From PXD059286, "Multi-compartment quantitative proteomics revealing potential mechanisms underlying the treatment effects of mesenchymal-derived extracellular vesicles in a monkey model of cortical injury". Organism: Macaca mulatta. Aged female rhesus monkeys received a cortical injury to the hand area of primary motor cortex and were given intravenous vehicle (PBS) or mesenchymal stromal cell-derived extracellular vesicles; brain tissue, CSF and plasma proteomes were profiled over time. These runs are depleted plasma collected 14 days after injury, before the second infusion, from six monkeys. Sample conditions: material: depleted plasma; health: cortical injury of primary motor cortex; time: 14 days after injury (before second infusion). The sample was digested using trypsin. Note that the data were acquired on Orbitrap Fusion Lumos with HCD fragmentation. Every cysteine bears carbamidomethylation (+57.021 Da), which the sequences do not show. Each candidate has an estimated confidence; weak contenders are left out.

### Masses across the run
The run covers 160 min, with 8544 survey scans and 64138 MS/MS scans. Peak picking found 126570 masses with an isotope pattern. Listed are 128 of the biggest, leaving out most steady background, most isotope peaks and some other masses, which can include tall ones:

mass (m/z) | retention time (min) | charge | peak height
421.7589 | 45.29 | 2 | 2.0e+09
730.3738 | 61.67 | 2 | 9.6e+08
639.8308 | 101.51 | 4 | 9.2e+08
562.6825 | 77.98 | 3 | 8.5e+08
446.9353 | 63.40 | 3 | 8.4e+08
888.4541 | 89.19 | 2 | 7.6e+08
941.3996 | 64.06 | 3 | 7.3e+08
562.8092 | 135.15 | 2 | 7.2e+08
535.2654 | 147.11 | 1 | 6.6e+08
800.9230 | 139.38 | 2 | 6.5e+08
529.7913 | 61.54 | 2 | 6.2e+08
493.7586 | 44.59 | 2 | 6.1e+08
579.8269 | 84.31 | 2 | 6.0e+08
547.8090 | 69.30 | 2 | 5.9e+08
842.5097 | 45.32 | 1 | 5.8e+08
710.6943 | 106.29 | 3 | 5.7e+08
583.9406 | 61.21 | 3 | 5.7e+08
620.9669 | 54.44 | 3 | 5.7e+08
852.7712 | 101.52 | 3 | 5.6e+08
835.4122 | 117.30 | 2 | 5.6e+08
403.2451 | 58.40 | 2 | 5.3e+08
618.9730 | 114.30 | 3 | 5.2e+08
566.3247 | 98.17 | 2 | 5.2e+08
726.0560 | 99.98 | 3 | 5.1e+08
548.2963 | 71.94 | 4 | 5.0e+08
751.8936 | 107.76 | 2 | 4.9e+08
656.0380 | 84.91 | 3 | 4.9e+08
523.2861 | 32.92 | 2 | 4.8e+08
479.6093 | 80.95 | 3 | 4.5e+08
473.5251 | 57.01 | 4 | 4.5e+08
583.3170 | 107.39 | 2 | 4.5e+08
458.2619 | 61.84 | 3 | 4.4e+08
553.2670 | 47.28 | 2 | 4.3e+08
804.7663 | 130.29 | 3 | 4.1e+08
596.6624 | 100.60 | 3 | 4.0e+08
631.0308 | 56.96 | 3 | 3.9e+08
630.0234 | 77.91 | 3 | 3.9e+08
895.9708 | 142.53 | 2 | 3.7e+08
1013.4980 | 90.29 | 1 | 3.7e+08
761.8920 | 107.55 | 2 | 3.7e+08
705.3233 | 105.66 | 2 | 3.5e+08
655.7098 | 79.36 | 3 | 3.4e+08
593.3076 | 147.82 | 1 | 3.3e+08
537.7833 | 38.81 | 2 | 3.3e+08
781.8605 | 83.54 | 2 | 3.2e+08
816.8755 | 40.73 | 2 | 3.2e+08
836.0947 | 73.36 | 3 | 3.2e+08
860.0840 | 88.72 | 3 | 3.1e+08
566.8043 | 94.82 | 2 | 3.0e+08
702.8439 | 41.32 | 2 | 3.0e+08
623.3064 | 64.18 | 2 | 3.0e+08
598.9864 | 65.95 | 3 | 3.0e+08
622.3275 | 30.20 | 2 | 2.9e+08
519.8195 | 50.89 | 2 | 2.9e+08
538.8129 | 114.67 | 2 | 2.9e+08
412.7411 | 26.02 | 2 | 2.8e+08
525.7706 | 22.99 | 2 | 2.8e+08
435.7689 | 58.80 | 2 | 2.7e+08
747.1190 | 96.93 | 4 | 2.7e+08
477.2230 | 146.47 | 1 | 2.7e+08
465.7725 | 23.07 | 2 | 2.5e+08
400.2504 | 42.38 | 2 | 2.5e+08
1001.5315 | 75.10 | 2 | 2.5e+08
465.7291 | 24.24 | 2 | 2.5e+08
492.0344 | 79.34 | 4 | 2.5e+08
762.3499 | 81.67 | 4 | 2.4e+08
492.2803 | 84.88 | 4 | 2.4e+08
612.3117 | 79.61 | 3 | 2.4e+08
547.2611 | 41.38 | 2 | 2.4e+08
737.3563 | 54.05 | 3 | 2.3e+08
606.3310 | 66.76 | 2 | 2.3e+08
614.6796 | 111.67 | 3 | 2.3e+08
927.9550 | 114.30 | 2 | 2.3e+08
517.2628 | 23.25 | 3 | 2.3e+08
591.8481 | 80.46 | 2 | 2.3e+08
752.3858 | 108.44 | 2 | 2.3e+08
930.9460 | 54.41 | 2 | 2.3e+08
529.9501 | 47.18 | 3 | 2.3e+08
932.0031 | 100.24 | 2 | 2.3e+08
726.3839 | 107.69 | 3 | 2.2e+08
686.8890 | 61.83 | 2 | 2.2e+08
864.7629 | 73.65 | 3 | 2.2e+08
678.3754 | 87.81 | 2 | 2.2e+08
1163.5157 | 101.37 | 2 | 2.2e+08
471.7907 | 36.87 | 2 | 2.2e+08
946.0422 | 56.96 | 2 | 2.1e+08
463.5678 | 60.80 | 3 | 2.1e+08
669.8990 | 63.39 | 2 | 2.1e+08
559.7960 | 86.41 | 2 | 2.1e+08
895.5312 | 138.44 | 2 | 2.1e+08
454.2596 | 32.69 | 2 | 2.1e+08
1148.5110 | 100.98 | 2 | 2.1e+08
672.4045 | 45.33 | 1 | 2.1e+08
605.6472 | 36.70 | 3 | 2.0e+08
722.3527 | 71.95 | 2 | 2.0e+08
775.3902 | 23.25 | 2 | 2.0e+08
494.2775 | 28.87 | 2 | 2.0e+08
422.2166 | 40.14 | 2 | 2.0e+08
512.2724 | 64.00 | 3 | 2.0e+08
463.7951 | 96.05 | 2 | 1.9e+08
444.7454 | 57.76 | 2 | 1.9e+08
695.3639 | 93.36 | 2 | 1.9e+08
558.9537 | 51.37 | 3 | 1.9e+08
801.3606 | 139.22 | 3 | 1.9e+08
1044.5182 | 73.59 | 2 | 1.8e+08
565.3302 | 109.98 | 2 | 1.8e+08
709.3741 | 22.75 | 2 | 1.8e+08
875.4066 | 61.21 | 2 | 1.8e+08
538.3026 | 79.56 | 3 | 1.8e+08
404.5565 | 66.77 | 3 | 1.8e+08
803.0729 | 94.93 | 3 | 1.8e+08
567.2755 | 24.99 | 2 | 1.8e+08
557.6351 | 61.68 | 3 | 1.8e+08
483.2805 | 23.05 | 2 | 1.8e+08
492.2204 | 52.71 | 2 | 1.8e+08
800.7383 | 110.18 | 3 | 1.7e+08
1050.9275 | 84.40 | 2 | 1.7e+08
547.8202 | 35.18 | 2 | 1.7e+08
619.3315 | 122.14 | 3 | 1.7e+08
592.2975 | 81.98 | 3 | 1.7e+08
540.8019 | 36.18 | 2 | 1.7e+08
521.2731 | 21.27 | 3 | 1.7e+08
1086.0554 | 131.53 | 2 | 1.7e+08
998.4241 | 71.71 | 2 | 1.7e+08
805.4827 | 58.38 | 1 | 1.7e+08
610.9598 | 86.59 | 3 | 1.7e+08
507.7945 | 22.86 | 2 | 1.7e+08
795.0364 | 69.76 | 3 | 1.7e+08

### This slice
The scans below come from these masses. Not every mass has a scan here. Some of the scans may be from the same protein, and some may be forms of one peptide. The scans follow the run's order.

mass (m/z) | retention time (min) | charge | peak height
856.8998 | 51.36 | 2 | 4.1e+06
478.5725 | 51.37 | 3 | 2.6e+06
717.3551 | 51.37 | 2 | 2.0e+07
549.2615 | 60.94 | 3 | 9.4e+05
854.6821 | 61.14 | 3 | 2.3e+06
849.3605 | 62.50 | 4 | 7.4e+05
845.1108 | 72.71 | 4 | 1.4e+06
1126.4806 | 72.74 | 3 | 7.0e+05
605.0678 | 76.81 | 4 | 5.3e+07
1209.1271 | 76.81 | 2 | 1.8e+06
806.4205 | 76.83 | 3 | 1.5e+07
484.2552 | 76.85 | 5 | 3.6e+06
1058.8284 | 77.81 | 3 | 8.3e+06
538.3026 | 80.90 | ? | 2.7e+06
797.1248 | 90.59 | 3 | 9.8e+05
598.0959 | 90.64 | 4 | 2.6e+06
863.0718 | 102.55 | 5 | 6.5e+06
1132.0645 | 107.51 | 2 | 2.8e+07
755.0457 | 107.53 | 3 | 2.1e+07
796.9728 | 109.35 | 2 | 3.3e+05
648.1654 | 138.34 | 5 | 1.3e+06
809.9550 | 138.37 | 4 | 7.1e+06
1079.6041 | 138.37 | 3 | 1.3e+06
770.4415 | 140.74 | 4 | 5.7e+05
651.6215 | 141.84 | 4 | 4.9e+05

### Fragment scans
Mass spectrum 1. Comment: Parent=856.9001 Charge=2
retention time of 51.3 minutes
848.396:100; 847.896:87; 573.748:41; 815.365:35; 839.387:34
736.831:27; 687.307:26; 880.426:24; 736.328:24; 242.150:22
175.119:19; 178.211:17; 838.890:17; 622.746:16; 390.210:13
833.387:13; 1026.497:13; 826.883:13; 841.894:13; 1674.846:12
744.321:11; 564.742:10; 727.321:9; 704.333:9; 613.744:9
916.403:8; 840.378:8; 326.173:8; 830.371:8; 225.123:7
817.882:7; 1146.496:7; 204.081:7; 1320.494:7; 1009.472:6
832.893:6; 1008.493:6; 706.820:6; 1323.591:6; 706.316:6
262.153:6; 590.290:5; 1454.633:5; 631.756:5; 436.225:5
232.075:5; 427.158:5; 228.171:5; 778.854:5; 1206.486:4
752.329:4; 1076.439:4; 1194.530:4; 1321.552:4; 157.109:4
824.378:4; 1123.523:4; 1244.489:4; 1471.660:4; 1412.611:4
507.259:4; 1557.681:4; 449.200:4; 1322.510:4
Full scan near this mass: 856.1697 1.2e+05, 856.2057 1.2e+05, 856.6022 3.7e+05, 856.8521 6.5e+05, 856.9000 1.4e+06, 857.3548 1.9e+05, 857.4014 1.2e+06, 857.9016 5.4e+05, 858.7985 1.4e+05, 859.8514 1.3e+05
Fragment matches: none
Candidate: no confident match

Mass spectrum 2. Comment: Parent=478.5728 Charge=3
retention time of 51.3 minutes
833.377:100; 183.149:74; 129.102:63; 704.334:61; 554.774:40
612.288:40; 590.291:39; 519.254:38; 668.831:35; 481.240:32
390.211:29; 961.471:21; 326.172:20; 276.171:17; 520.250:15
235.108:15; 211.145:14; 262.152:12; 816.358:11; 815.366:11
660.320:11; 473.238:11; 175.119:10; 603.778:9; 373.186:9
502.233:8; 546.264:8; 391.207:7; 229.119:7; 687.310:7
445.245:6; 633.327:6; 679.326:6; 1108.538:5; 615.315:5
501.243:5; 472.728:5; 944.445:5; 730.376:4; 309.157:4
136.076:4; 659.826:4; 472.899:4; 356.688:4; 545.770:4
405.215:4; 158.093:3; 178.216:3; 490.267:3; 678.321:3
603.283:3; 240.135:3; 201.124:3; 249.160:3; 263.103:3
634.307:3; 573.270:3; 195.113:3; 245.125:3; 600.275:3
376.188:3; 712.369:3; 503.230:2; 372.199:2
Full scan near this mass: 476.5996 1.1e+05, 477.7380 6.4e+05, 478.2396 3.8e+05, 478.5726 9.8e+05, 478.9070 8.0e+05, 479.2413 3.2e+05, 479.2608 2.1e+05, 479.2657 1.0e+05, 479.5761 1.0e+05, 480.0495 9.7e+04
Fragment matches:
833.377 y7
183.149 a2
704.334 y6
554.774 y9^2
612.288 y10^2
590.291 y5
519.254 y4
668.831 y11^2
481.240 y8^2
390.211 y3
961.471 y8
326.172 b3
276.171 internal FK
235.108 internal DF-28
211.145 b2
262.152 y2
816.358 y7-17
815.366 y7-18
660.320 y11-17^2
473.238 b4
175.119 y1
603.778 y10-17^2
373.186 y3-17
546.264 y9-17^2
229.119 internal LD
687.310 y6-17
445.245 a4
1108.538 y9
501.243 y4-18
472.728 y8-17^2
944.445 y8-17
730.376 b6
659.826 y11-18^2
472.899 precursor-17^3
356.688 b6-18^2
545.770 y9-18^2
405.215 internal FKE
158.093 y1-17
603.283 y10-18^2
201.124 internal LD-28
263.103 internal DF
573.270 y5-17
245.125 y2-17
376.188 internal LDF
712.369 b6-18
372.199 y3-18
Candidate: PLDFKENAEQSR
ID confidence: secure, 99%

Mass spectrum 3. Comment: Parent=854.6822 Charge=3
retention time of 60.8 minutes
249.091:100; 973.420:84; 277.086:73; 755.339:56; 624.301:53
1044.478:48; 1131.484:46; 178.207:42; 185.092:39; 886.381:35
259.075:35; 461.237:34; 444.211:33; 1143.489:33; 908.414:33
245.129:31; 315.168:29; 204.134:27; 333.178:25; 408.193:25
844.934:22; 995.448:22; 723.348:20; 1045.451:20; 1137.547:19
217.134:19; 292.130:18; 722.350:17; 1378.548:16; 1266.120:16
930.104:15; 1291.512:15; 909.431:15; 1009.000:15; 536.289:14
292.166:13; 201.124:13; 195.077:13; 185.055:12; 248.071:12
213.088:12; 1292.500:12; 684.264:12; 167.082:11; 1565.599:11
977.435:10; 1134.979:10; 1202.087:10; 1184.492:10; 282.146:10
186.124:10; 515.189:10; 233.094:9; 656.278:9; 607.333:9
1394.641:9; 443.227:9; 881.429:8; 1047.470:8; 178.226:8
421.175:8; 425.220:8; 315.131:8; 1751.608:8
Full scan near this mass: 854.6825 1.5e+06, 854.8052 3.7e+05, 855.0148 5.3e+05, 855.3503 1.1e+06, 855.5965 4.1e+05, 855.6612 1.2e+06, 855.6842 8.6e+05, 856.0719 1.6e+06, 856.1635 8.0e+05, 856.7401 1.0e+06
Fragment matches:
249.091 a2
973.420 y8
277.086 b2
755.339 y6
624.301 y5
1131.484 y10
886.381 y7
259.075 b2-18
461.237 y4
444.211 y4-17
1143.489 y20^2
245.129 internal PF
315.168 y3-18
204.134 y2
333.178 y3
408.193 internal PFY
217.134 internal PF-28
292.130 internal YQ
722.350 internal PFYKAD
1378.548 y12
1291.512 y11
536.289 internal PFYK
292.166 internal YK
248.071 internal SC
213.088 b2-64
684.264 b5
1134.979 y20-17^2
1184.492 b10
186.124 y2-18
656.278 a5
443.227 y4-18
421.175 internal YQE
315.131 internal QEG
Candidate: M(ox)EPFYKADGESCSASMMYQEGK
ID confidence: secure, 99%

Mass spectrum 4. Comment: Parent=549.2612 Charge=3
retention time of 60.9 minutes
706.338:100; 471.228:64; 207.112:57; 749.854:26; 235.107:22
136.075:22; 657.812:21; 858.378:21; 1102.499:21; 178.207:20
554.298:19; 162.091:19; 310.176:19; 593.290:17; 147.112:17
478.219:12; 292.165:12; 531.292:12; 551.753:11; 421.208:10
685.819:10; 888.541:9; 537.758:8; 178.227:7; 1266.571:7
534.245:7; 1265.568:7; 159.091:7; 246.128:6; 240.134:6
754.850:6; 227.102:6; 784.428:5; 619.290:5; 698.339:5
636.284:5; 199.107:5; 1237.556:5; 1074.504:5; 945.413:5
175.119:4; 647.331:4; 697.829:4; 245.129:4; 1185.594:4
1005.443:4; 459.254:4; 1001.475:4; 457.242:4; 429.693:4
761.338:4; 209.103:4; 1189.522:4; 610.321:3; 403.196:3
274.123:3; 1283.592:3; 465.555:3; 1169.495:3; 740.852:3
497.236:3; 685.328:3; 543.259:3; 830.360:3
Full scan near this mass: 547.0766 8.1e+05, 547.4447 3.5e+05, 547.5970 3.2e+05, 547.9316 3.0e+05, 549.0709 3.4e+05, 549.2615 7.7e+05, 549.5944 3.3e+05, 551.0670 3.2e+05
Fragment matches:
706.338 y11^2
471.228 y11^3
207.112 a2
749.854 y12^2
235.107 b2
136.075 Imm-Y
657.812 y10^2
554.298 y4
310.176 y2
593.290 y9^2
147.112 y1
292.165 y2-18
227.102 internal PE
199.107 internal PE-28
697.829 y11-17^2
245.129 internal PF
457.242 y3
1189.522 b10
740.852 y12-18^2
543.259 precursor-18^3
Candidate: FSPENTRMEPFYK
ID confidence: secure, 99%

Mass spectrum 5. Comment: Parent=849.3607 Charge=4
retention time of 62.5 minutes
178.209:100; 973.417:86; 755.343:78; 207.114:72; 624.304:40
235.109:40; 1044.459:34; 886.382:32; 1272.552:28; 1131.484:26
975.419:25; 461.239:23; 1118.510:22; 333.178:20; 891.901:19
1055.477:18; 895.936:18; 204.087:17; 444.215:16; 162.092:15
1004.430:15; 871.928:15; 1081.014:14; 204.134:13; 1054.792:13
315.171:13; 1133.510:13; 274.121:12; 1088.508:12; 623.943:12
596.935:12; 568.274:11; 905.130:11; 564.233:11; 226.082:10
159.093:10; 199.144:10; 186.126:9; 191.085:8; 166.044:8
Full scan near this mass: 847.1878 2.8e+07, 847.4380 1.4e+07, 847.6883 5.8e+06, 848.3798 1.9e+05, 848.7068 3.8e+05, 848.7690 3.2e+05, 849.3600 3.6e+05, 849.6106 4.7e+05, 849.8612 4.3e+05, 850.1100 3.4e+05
Fragment matches:
973.417 y8
755.343 y6
207.114 a2
624.304 y5
235.109 b2
1044.459 y9
886.382 y7
1131.484 y10
461.239 y4
333.178 y3
444.215 y4-17
204.134 y2
315.171 y3-18
186.126 y2-18
Candidate: FSPENTRM(ox)EPFYKADGESCSASMMYQEGK as its M+1 isotope
ID confidence: favoured, 80%
Other contenders: FSP(ox)ENTRMEPFYKADGESCSASMMYQEGK as its M+1 isotope (outside chance, 5%); FSPENTRMEP(ox)FYKADGESCSASMMYQEGK as its M+1 isotope (outside chance, 5%)
Positional isomers that this scan does not fully resolve.

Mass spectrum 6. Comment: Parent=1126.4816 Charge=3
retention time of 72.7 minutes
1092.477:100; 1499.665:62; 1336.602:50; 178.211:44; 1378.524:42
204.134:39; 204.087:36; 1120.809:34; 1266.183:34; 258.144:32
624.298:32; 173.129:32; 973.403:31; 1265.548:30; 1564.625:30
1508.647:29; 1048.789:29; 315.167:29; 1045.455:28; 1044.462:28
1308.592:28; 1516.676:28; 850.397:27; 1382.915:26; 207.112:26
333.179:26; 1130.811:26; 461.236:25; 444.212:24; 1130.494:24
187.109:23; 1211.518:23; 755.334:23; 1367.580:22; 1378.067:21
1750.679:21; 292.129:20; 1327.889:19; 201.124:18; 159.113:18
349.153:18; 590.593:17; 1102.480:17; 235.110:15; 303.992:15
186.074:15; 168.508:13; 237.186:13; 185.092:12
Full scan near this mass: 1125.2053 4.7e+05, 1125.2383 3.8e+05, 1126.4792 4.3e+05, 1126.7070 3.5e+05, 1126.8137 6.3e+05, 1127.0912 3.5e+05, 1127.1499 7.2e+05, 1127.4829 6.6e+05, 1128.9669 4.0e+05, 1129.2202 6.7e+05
Relative to scan 3, this peptide measures about 815.40 Da heavier. The peaks in common include that scan's y2, y3, y4, y5, y6, y8 and y12. Shifted by that mass: scan 3's b2 to 1092.477 (b9 here), b5 to 1499.665 (b12 here).
Fragment matches:
1092.477 b9
1499.665 b12
1336.602 b11
1378.524 y12
204.134 y2
1120.809 precursor-17^3
624.298 y5
973.403 y8
1564.625 y14
315.167 y3-18
1044.462 y9
207.112 a2
333.179 y3
461.236 y4
444.212 y4-17
187.109 y2-17
755.334 y6
1750.679 y16
292.129 internal YQ
235.110 b2
185.092 internal SP
Candidate: FSPENTRMEPFYKADGESCSASMMYQEGK
ID confidence: secure, 99%

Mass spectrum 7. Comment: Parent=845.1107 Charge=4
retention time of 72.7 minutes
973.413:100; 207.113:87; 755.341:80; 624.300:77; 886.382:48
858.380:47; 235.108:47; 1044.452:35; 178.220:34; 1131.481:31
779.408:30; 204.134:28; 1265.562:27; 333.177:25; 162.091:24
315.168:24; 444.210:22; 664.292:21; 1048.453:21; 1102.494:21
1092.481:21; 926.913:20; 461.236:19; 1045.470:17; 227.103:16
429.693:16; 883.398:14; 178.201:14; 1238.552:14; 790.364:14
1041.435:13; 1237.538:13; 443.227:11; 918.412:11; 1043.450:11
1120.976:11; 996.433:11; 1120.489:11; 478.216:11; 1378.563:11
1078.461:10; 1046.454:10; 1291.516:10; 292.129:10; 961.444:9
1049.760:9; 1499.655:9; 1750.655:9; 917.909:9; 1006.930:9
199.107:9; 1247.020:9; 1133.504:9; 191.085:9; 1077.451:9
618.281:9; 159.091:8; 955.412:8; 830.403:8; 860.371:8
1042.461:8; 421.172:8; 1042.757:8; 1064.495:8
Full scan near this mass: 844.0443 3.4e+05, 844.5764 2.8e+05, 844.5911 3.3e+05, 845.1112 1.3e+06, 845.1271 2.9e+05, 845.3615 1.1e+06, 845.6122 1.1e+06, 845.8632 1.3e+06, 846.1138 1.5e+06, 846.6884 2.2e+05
Same neutral mass as scan 6, in a different charge state and at about the same time. The peaks in common include scan 6's y2, y3, y4, y5, y6, y8, y9 and y16.
Fragment matches:
973.413 y8
207.113 a2
755.341 y6
624.300 y5
886.382 y7
235.108 b2
1044.452 y9
1131.481 y10
204.134 y2
333.177 y3
315.168 y3-18
444.210 y4-17
1048.453 y27^3
1092.481 b9
926.913 b16-18^2
461.236 y4
227.103 internal PE
443.227 y4-18
1291.516 y11
292.129 internal YQ
1499.655 b12
1750.655 y16
199.107 internal PE-28
1077.451 y28^3
955.412 y8-18
421.172 internal YQE
Candidate: FSPENTRMEPFYKADGESCSASMMYQEGK
ID confidence: secure, 99%

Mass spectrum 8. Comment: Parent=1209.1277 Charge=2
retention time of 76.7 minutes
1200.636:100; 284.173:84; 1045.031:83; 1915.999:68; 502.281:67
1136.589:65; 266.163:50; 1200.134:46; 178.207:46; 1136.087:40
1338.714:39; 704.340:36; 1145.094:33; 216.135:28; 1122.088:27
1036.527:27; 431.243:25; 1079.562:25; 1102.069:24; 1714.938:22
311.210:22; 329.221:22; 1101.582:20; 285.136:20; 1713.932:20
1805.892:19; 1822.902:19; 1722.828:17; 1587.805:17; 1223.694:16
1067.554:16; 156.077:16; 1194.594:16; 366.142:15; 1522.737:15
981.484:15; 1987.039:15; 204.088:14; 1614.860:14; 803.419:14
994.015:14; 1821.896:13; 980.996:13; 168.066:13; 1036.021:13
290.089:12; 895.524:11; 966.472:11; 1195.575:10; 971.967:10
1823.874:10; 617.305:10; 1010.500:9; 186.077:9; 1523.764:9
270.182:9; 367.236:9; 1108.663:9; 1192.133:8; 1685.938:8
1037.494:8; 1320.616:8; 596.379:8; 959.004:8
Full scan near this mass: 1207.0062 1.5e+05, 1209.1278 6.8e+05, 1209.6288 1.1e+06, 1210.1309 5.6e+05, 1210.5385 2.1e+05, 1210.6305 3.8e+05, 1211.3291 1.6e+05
Fragment matches:
1200.636 precursor-17^2
284.173 y2
1045.031 y19^2
1915.999 b18
502.281 y4
1136.589 b21^2 iso1
266.163 y2-18
1200.134 precursor-18^2
1136.087 b21^2
1338.714 b13
704.340 y6
216.135 b2
1036.527 y19-17^2
431.243 y3
1079.562 y9
1714.938 b16 iso1
311.210 b3-18
329.221 b3
1101.582 y20^2
285.136 internal FH
1713.932 b16
1822.902 y16 iso1
1722.828 y15
1223.694 b12
1067.554 b20^2
1194.594 y10
1522.737 y13
1987.039 b19
1614.860 b15
803.419 y7
994.015 b19^2
1821.896 y16
1036.021 y19-18^2
895.524 b9
966.472 y8
617.305 y5
270.182 internal GIV
367.236 internal PGIV
1108.663 b11
1685.938 a16
596.379 b6
959.004 y17-18^2
Candidate: SKLPGIVAEGRDDLYVSDAFHK
ID confidence: secure, 99%

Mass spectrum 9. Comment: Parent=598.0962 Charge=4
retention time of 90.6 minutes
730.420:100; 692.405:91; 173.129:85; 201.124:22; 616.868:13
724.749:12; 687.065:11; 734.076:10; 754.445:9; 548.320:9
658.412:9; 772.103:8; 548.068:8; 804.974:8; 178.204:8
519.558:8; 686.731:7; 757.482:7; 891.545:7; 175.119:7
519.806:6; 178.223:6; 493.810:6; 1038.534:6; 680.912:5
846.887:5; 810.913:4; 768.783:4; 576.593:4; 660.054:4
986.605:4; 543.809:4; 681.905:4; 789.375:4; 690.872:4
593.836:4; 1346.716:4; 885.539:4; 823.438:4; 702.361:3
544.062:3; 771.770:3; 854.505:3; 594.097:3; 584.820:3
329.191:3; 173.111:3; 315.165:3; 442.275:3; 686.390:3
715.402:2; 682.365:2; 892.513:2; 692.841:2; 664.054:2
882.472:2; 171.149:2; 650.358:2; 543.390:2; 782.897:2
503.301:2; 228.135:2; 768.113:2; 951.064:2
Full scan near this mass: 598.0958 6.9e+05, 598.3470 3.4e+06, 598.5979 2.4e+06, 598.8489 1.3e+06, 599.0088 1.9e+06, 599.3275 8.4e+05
Fragment matches:
730.420 y18^3
692.405 y17^3
173.129 a2
201.124 b2
616.868 y10^2
754.445 y12^2
548.320 y18^4 iso1
548.068 y18^4
804.974 y13^2
519.558 y17^4
891.545 y7
175.119 y1
519.806 y17^4 iso1
680.912 y11^2
660.054 y16^3
593.836 precursor-17^4
854.505 y14^2
315.165 b3
682.365 b6
882.472 b8
503.301 y12^3
228.135 internal LN
768.113 y19^3
Candidate: SLNPNRVTFKANRPFLVFIR
ID confidence: secure, 99%
Another precursor seems to contribute: VVLHPNYSQVDIGLIK (3+, m/z 599.01): y5 543.390, y6 658.412, y7 757.482, y8 885.539, b9 1038.534

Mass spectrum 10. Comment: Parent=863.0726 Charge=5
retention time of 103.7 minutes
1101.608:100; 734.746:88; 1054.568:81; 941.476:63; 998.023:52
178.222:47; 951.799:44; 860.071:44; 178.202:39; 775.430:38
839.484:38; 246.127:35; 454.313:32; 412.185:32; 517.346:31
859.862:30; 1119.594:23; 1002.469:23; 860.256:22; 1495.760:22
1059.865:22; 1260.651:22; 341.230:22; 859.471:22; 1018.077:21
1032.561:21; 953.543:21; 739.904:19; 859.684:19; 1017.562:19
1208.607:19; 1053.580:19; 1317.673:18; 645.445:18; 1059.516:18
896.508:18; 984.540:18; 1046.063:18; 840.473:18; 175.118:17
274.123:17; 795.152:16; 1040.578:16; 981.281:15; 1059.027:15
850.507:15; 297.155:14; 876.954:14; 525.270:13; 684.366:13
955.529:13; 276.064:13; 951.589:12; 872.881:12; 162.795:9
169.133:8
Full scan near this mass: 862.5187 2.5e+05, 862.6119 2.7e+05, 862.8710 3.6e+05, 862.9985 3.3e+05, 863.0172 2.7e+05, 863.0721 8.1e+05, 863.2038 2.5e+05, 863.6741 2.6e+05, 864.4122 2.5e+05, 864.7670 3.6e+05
Fragment matches: none
Candidate: no reliable match

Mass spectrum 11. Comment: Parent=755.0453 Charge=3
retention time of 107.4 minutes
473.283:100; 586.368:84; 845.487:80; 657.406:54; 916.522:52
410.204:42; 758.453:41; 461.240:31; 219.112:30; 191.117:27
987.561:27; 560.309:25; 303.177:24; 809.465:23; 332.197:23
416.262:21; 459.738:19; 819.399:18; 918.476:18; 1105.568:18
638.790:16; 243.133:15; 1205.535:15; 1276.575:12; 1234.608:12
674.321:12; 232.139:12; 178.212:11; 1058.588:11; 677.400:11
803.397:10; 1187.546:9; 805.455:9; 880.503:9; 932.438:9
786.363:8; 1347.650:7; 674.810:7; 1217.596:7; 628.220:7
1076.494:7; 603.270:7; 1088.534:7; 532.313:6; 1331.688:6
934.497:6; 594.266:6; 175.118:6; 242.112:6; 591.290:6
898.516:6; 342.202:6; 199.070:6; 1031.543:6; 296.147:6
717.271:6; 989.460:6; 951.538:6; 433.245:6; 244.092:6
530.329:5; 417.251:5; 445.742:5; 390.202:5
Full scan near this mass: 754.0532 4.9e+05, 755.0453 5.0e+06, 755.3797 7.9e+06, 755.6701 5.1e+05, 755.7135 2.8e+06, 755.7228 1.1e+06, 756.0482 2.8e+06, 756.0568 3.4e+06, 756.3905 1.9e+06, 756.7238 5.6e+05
Fragment matches:
473.283 y5
586.368 y6
845.487 y9
657.406 y7
916.522 y10
758.453 y8
461.240 b4
219.112 b2
191.117 a2
987.561 y11
560.309 b5
303.177 y3
332.197 b3
416.262 y4
243.133 internal LE
1205.535 b11
1276.575 b12
232.139 y2
1058.588 y12
803.397 b7
932.438 b8
786.363 b7-17
1076.494 b10
532.313 a5
1331.688 y15
175.118 y1
898.516 y10-18
342.202 internal LEV
989.460 b9
433.245 a4
244.092 internal NE
390.202 internal FLE
Candidate: AFLEVNEEGSEAAASTAIGIAGR
ID confidence: secure, 99%

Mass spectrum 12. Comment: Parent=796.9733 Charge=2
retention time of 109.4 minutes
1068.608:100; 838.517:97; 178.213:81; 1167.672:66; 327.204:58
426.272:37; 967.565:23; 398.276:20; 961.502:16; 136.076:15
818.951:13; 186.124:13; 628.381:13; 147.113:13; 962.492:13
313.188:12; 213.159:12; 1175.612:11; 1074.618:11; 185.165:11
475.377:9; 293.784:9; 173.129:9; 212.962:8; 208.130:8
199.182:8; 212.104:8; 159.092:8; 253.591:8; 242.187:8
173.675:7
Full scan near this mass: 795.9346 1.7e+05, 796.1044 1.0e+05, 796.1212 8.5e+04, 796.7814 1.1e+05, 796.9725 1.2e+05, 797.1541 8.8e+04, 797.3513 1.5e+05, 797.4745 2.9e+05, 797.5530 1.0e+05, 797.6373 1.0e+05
Fragment matches:
1068.608 y10
838.517 y8
1167.672 y11
327.204 b3
426.272 b4
967.565 y9
398.276 a4
628.381 y6
313.188 internal NVV
213.159 b2
185.165 a2
Candidate: VINVVTEPIPVSGLR
ID confidence: secure, 99%

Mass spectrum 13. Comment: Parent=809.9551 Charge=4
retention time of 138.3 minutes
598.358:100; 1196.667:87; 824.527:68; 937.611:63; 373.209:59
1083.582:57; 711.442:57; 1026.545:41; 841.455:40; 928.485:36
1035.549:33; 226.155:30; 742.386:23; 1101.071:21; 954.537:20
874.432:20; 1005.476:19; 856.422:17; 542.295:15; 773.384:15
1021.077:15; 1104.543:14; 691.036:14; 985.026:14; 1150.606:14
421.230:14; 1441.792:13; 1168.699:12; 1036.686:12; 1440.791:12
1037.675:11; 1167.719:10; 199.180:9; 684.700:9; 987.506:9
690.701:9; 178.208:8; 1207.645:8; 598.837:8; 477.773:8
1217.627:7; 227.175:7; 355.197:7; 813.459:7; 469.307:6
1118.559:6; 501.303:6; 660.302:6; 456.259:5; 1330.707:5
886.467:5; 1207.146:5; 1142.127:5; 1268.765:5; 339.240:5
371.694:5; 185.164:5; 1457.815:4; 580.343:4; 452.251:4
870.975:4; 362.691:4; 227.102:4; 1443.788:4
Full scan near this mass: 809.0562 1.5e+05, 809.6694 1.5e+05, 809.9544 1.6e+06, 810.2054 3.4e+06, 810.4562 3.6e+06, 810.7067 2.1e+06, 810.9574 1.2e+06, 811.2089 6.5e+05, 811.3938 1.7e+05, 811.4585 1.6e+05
Fragment matches:
598.358 y5
1196.667 b11
824.527 y7
937.611 y8
373.209 y3
1083.582 b10
711.442 y6
1026.545 b19-18^2
841.455 b8
928.485 b17^2
1035.549 b19^2
226.155 internal PK
742.386 b7
1101.071 b20^2
954.537 b9
542.295 b10^2
1021.077 y18^2
691.036 b19^3 iso1
985.026 b18^2
1150.606 b21^2
421.230 b8^2
1441.792 b13 iso1
1036.686 y9
1440.791 b13
1167.719 y10
199.180 internal LI-28
690.701 b19^3
1207.645 b22^2 iso1
598.837 b11^2
477.773 b9^2
227.175 internal LI
355.197 y3-18
813.459 b15^2
469.307 y8^2
501.303 y4
660.302 internal PFKGDD
456.259 b4
1207.146 b22^2
1268.765 y11
339.240 internal LPK
371.694 b7^2
580.343 y5-18
452.251 internal PKPE
870.975 b16^2
362.691 b7-18^2
227.102 internal PE
Candidate: RVAEGTQVLELPFKGDDITMVLILPKPEK
ID confidence: secure, 99%

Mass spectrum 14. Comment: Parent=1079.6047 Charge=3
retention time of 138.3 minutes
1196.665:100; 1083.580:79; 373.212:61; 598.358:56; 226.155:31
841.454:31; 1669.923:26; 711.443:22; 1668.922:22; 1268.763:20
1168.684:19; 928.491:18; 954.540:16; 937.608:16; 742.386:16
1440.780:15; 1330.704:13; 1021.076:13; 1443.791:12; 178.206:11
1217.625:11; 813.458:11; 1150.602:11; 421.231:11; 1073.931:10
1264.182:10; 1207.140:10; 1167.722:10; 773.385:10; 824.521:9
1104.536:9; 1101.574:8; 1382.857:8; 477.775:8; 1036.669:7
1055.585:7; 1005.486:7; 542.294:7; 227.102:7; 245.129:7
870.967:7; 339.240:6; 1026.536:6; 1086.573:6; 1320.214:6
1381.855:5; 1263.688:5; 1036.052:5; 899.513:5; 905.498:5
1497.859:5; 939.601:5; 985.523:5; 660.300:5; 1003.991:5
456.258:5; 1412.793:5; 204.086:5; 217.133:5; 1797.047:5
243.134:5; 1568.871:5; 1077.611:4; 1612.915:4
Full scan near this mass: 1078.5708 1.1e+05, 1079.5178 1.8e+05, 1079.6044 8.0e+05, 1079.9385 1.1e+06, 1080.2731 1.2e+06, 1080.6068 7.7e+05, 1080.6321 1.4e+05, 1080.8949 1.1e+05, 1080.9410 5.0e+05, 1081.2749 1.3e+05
The same neutral mass as scan 13, at another charge and at about the same time. The peaks in common include that scan's y5, y6, y7, y8, y9, y10, y11 and y18^2.
Fragment matches:
1196.665 b11
1083.580 b10
373.212 y3
598.358 y5
226.155 internal PK
841.454 b8
1669.923 y15 iso1
711.443 y6
1668.922 y15
1268.763 y11
928.491 b17^2
954.540 b9
937.608 y8
742.386 b7
1440.780 b13
1021.076 y18^2
813.458 b15^2
1150.602 b21^2
421.231 b8^2
1073.931 precursor-17^3
1264.182 b23^2 iso1
1207.140 b22^2
1167.722 y10
824.521 y7
1382.857 y12 iso1
477.775 b9^2
1036.669 y9
1055.585 a10
542.294 b10^2
227.102 internal PE
245.129 internal PF
870.967 b16^2
339.240 internal LPK
1026.536 b19-18^2
1320.214 b24^2
1381.855 y12
1263.688 b23^2
660.300 internal PFKGDD
456.258 b4
1412.793 a13
217.133 internal PF-28
1797.047 y16
243.134 internal LE
1568.871 b14
1077.611 y19^2
Candidate: RVAEGTQVLELPFKGDDITMVLILPKPEK
ID confidence: secure, 99%

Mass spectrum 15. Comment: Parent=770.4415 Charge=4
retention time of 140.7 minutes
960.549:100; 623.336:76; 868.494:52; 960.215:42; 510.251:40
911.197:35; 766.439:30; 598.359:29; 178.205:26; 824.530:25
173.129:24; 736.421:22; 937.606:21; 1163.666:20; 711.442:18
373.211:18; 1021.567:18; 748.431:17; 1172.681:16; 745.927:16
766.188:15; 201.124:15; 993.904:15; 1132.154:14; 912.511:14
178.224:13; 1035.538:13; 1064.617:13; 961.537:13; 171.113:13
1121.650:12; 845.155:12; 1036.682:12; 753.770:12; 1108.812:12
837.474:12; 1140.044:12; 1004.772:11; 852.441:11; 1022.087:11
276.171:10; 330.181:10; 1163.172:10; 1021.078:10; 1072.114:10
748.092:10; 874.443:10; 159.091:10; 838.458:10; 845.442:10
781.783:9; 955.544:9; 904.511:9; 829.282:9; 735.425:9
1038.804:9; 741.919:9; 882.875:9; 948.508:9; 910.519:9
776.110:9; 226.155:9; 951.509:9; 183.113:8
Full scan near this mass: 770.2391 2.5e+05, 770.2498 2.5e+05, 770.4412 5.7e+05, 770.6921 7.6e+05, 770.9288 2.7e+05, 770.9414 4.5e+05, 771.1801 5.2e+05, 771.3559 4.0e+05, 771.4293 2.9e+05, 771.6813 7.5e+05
Fragment matches:
960.549 y24^3 iso1
623.336 y5
868.494 y22^3
960.215 y24^3
510.251 y4
911.197 y23^3
766.439 precursor-17^4 iso1
173.129 a2
736.421 y6
1163.666 b20-17^2
748.431 b19^3 iso1
766.188 precursor-17^4
201.124 b2
993.904 y25^3
1064.617 b18^2
1121.650 b19^2
837.474 y7
330.181 b3-18
1163.172 b20-18^2
748.092 b19^3
781.783 b20^3
951.509 y8
183.113 b2-18
Candidate: VTFKANRPFLVFIREVPLNTIIFMGR
ID confidence: probable, 90%
Another precursor seems to contribute: VAEGTQVLELPFKGDDITMVLILPKPEK (4+, m/z 770.93): b2 171.113, y3 373.211, y5 598.359, y6 711.442, y7 824.530, y8 937.606, y9 1036.682

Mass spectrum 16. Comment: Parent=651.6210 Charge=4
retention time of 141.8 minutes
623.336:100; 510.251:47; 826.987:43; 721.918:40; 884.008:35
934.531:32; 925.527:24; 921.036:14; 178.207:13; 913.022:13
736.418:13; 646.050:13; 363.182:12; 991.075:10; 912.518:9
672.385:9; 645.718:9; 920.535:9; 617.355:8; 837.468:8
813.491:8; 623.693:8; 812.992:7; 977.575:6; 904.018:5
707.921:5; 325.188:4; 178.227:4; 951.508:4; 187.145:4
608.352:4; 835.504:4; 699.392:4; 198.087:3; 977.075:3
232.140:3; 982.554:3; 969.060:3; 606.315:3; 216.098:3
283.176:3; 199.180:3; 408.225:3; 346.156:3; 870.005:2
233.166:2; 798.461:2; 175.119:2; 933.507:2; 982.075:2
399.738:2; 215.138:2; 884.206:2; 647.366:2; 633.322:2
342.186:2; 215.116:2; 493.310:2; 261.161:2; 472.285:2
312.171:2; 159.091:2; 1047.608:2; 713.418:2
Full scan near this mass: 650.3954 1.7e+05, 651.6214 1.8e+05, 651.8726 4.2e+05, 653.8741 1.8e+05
Against scan 15, this peptide measures about 475.28 Da lighter. Shared peaks include that scan's y4, y5, y6, y7 and y8. Moved by the same mass, divided by the ion's charge: that scan's b18^2 to 826.987 (b14^2 here), b19^2 to 884.008 (b15^2 here).
Fragment matches:
623.336 y5
510.251 y4
826.987 b14^2
721.918 b12^2
884.008 b15^2
934.531 b16^2
925.527 b16-18^2
736.418 y6
363.182 y3
991.075 b17^2
672.385 b11^2
837.468 y7
325.188 internal PLN
951.508 y8
187.145 internal TI-28
699.392 b6
198.087 internal NT-18
232.140 y2
982.554 b17-17^2
606.315 y5-17
216.098 internal NT
346.156 y3-17
233.166 internal FL-28
798.461 b7
175.119 y1
933.507 y8-18
982.075 b17-18^2
399.738 b7^2
215.138 internal TI
647.366 precursor-17^4
342.186 b3
215.116 y2-17
261.161 internal FL
312.171 y5^2
1047.608 b18^2
Candidate: ANRPFLVFIREVPLNTIIFMGR
ID confidence: secure, 99%

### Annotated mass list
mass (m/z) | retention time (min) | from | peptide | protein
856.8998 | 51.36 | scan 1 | no label | -
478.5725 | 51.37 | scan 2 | PLDFKENAEQSR | SERPINC1
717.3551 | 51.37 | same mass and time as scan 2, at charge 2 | PLDFKENAEQSR | SERPINC1
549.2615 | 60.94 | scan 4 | FSPENTRMEPFYK | SERPINC1
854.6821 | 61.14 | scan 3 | M(ox)EPFYKADGESCSASMMYQEGK | SERPINC1
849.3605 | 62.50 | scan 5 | FSPENTRM(ox)EPFYKADGESCSASMMYQEGK as its M+1 isotope (site uncertain) | SERPINC1
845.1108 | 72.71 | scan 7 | FSPENTRMEPFYKADGESCSASMMYQEGK | SERPINC1
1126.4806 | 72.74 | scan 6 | FSPENTRMEPFYKADGESCSASMMYQEGK | SERPINC1
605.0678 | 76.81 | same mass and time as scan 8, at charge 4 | SKLPGIVAEGRDDLYVSDAFHK | SERPINC1
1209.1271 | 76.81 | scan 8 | SKLPGIVAEGRDDLYVSDAFHK | SERPINC1
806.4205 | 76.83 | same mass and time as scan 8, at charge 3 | SKLPGIVAEGRDDLYVSDAFHK | SERPINC1
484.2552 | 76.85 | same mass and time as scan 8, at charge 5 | SKLPGIVAEGRDDLYVSDAFHK | SERPINC1
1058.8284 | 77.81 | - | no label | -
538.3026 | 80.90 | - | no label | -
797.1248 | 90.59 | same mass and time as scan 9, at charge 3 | SLNPNRVTFKANRPFLVFIR | SERPINC1
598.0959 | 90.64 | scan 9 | SLNPNRVTFKANRPFLVFIR | SERPINC1
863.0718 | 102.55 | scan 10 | no label | -
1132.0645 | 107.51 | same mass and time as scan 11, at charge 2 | AFLEVNEEGSEAAASTAIGIAGR | SERPINC1
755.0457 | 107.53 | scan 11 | AFLEVNEEGSEAAASTAIGIAGR | SERPINC1
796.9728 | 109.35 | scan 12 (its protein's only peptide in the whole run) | VINVVTEPIPVSGLR | PTPRJ (rests on one peptide)
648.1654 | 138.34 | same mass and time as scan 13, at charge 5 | RVAEGTQVLELPFKGDDITMVLILPKPEK | SERPINC1
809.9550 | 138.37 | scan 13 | RVAEGTQVLELPFKGDDITMVLILPKPEK | SERPINC1
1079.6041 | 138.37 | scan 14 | RVAEGTQVLELPFKGDDITMVLILPKPEK | SERPINC1
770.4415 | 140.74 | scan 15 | VTFKANRPFLVFIREVPLNTIIFMGR | SERPINC1
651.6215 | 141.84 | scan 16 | ANRPFLVFIREVPLNTIIFMGR | SERPINC1

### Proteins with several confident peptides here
- Scans 2, 3, 4, 5, 6, 7, 8, 9, 11, 13, 14, 15 and 16: 10 peptides of Antithrombin-III (SERPINC1, A0N066). These scans cover residues 204-215, 261-289, 294-322 and 381-457 of its 464 residues.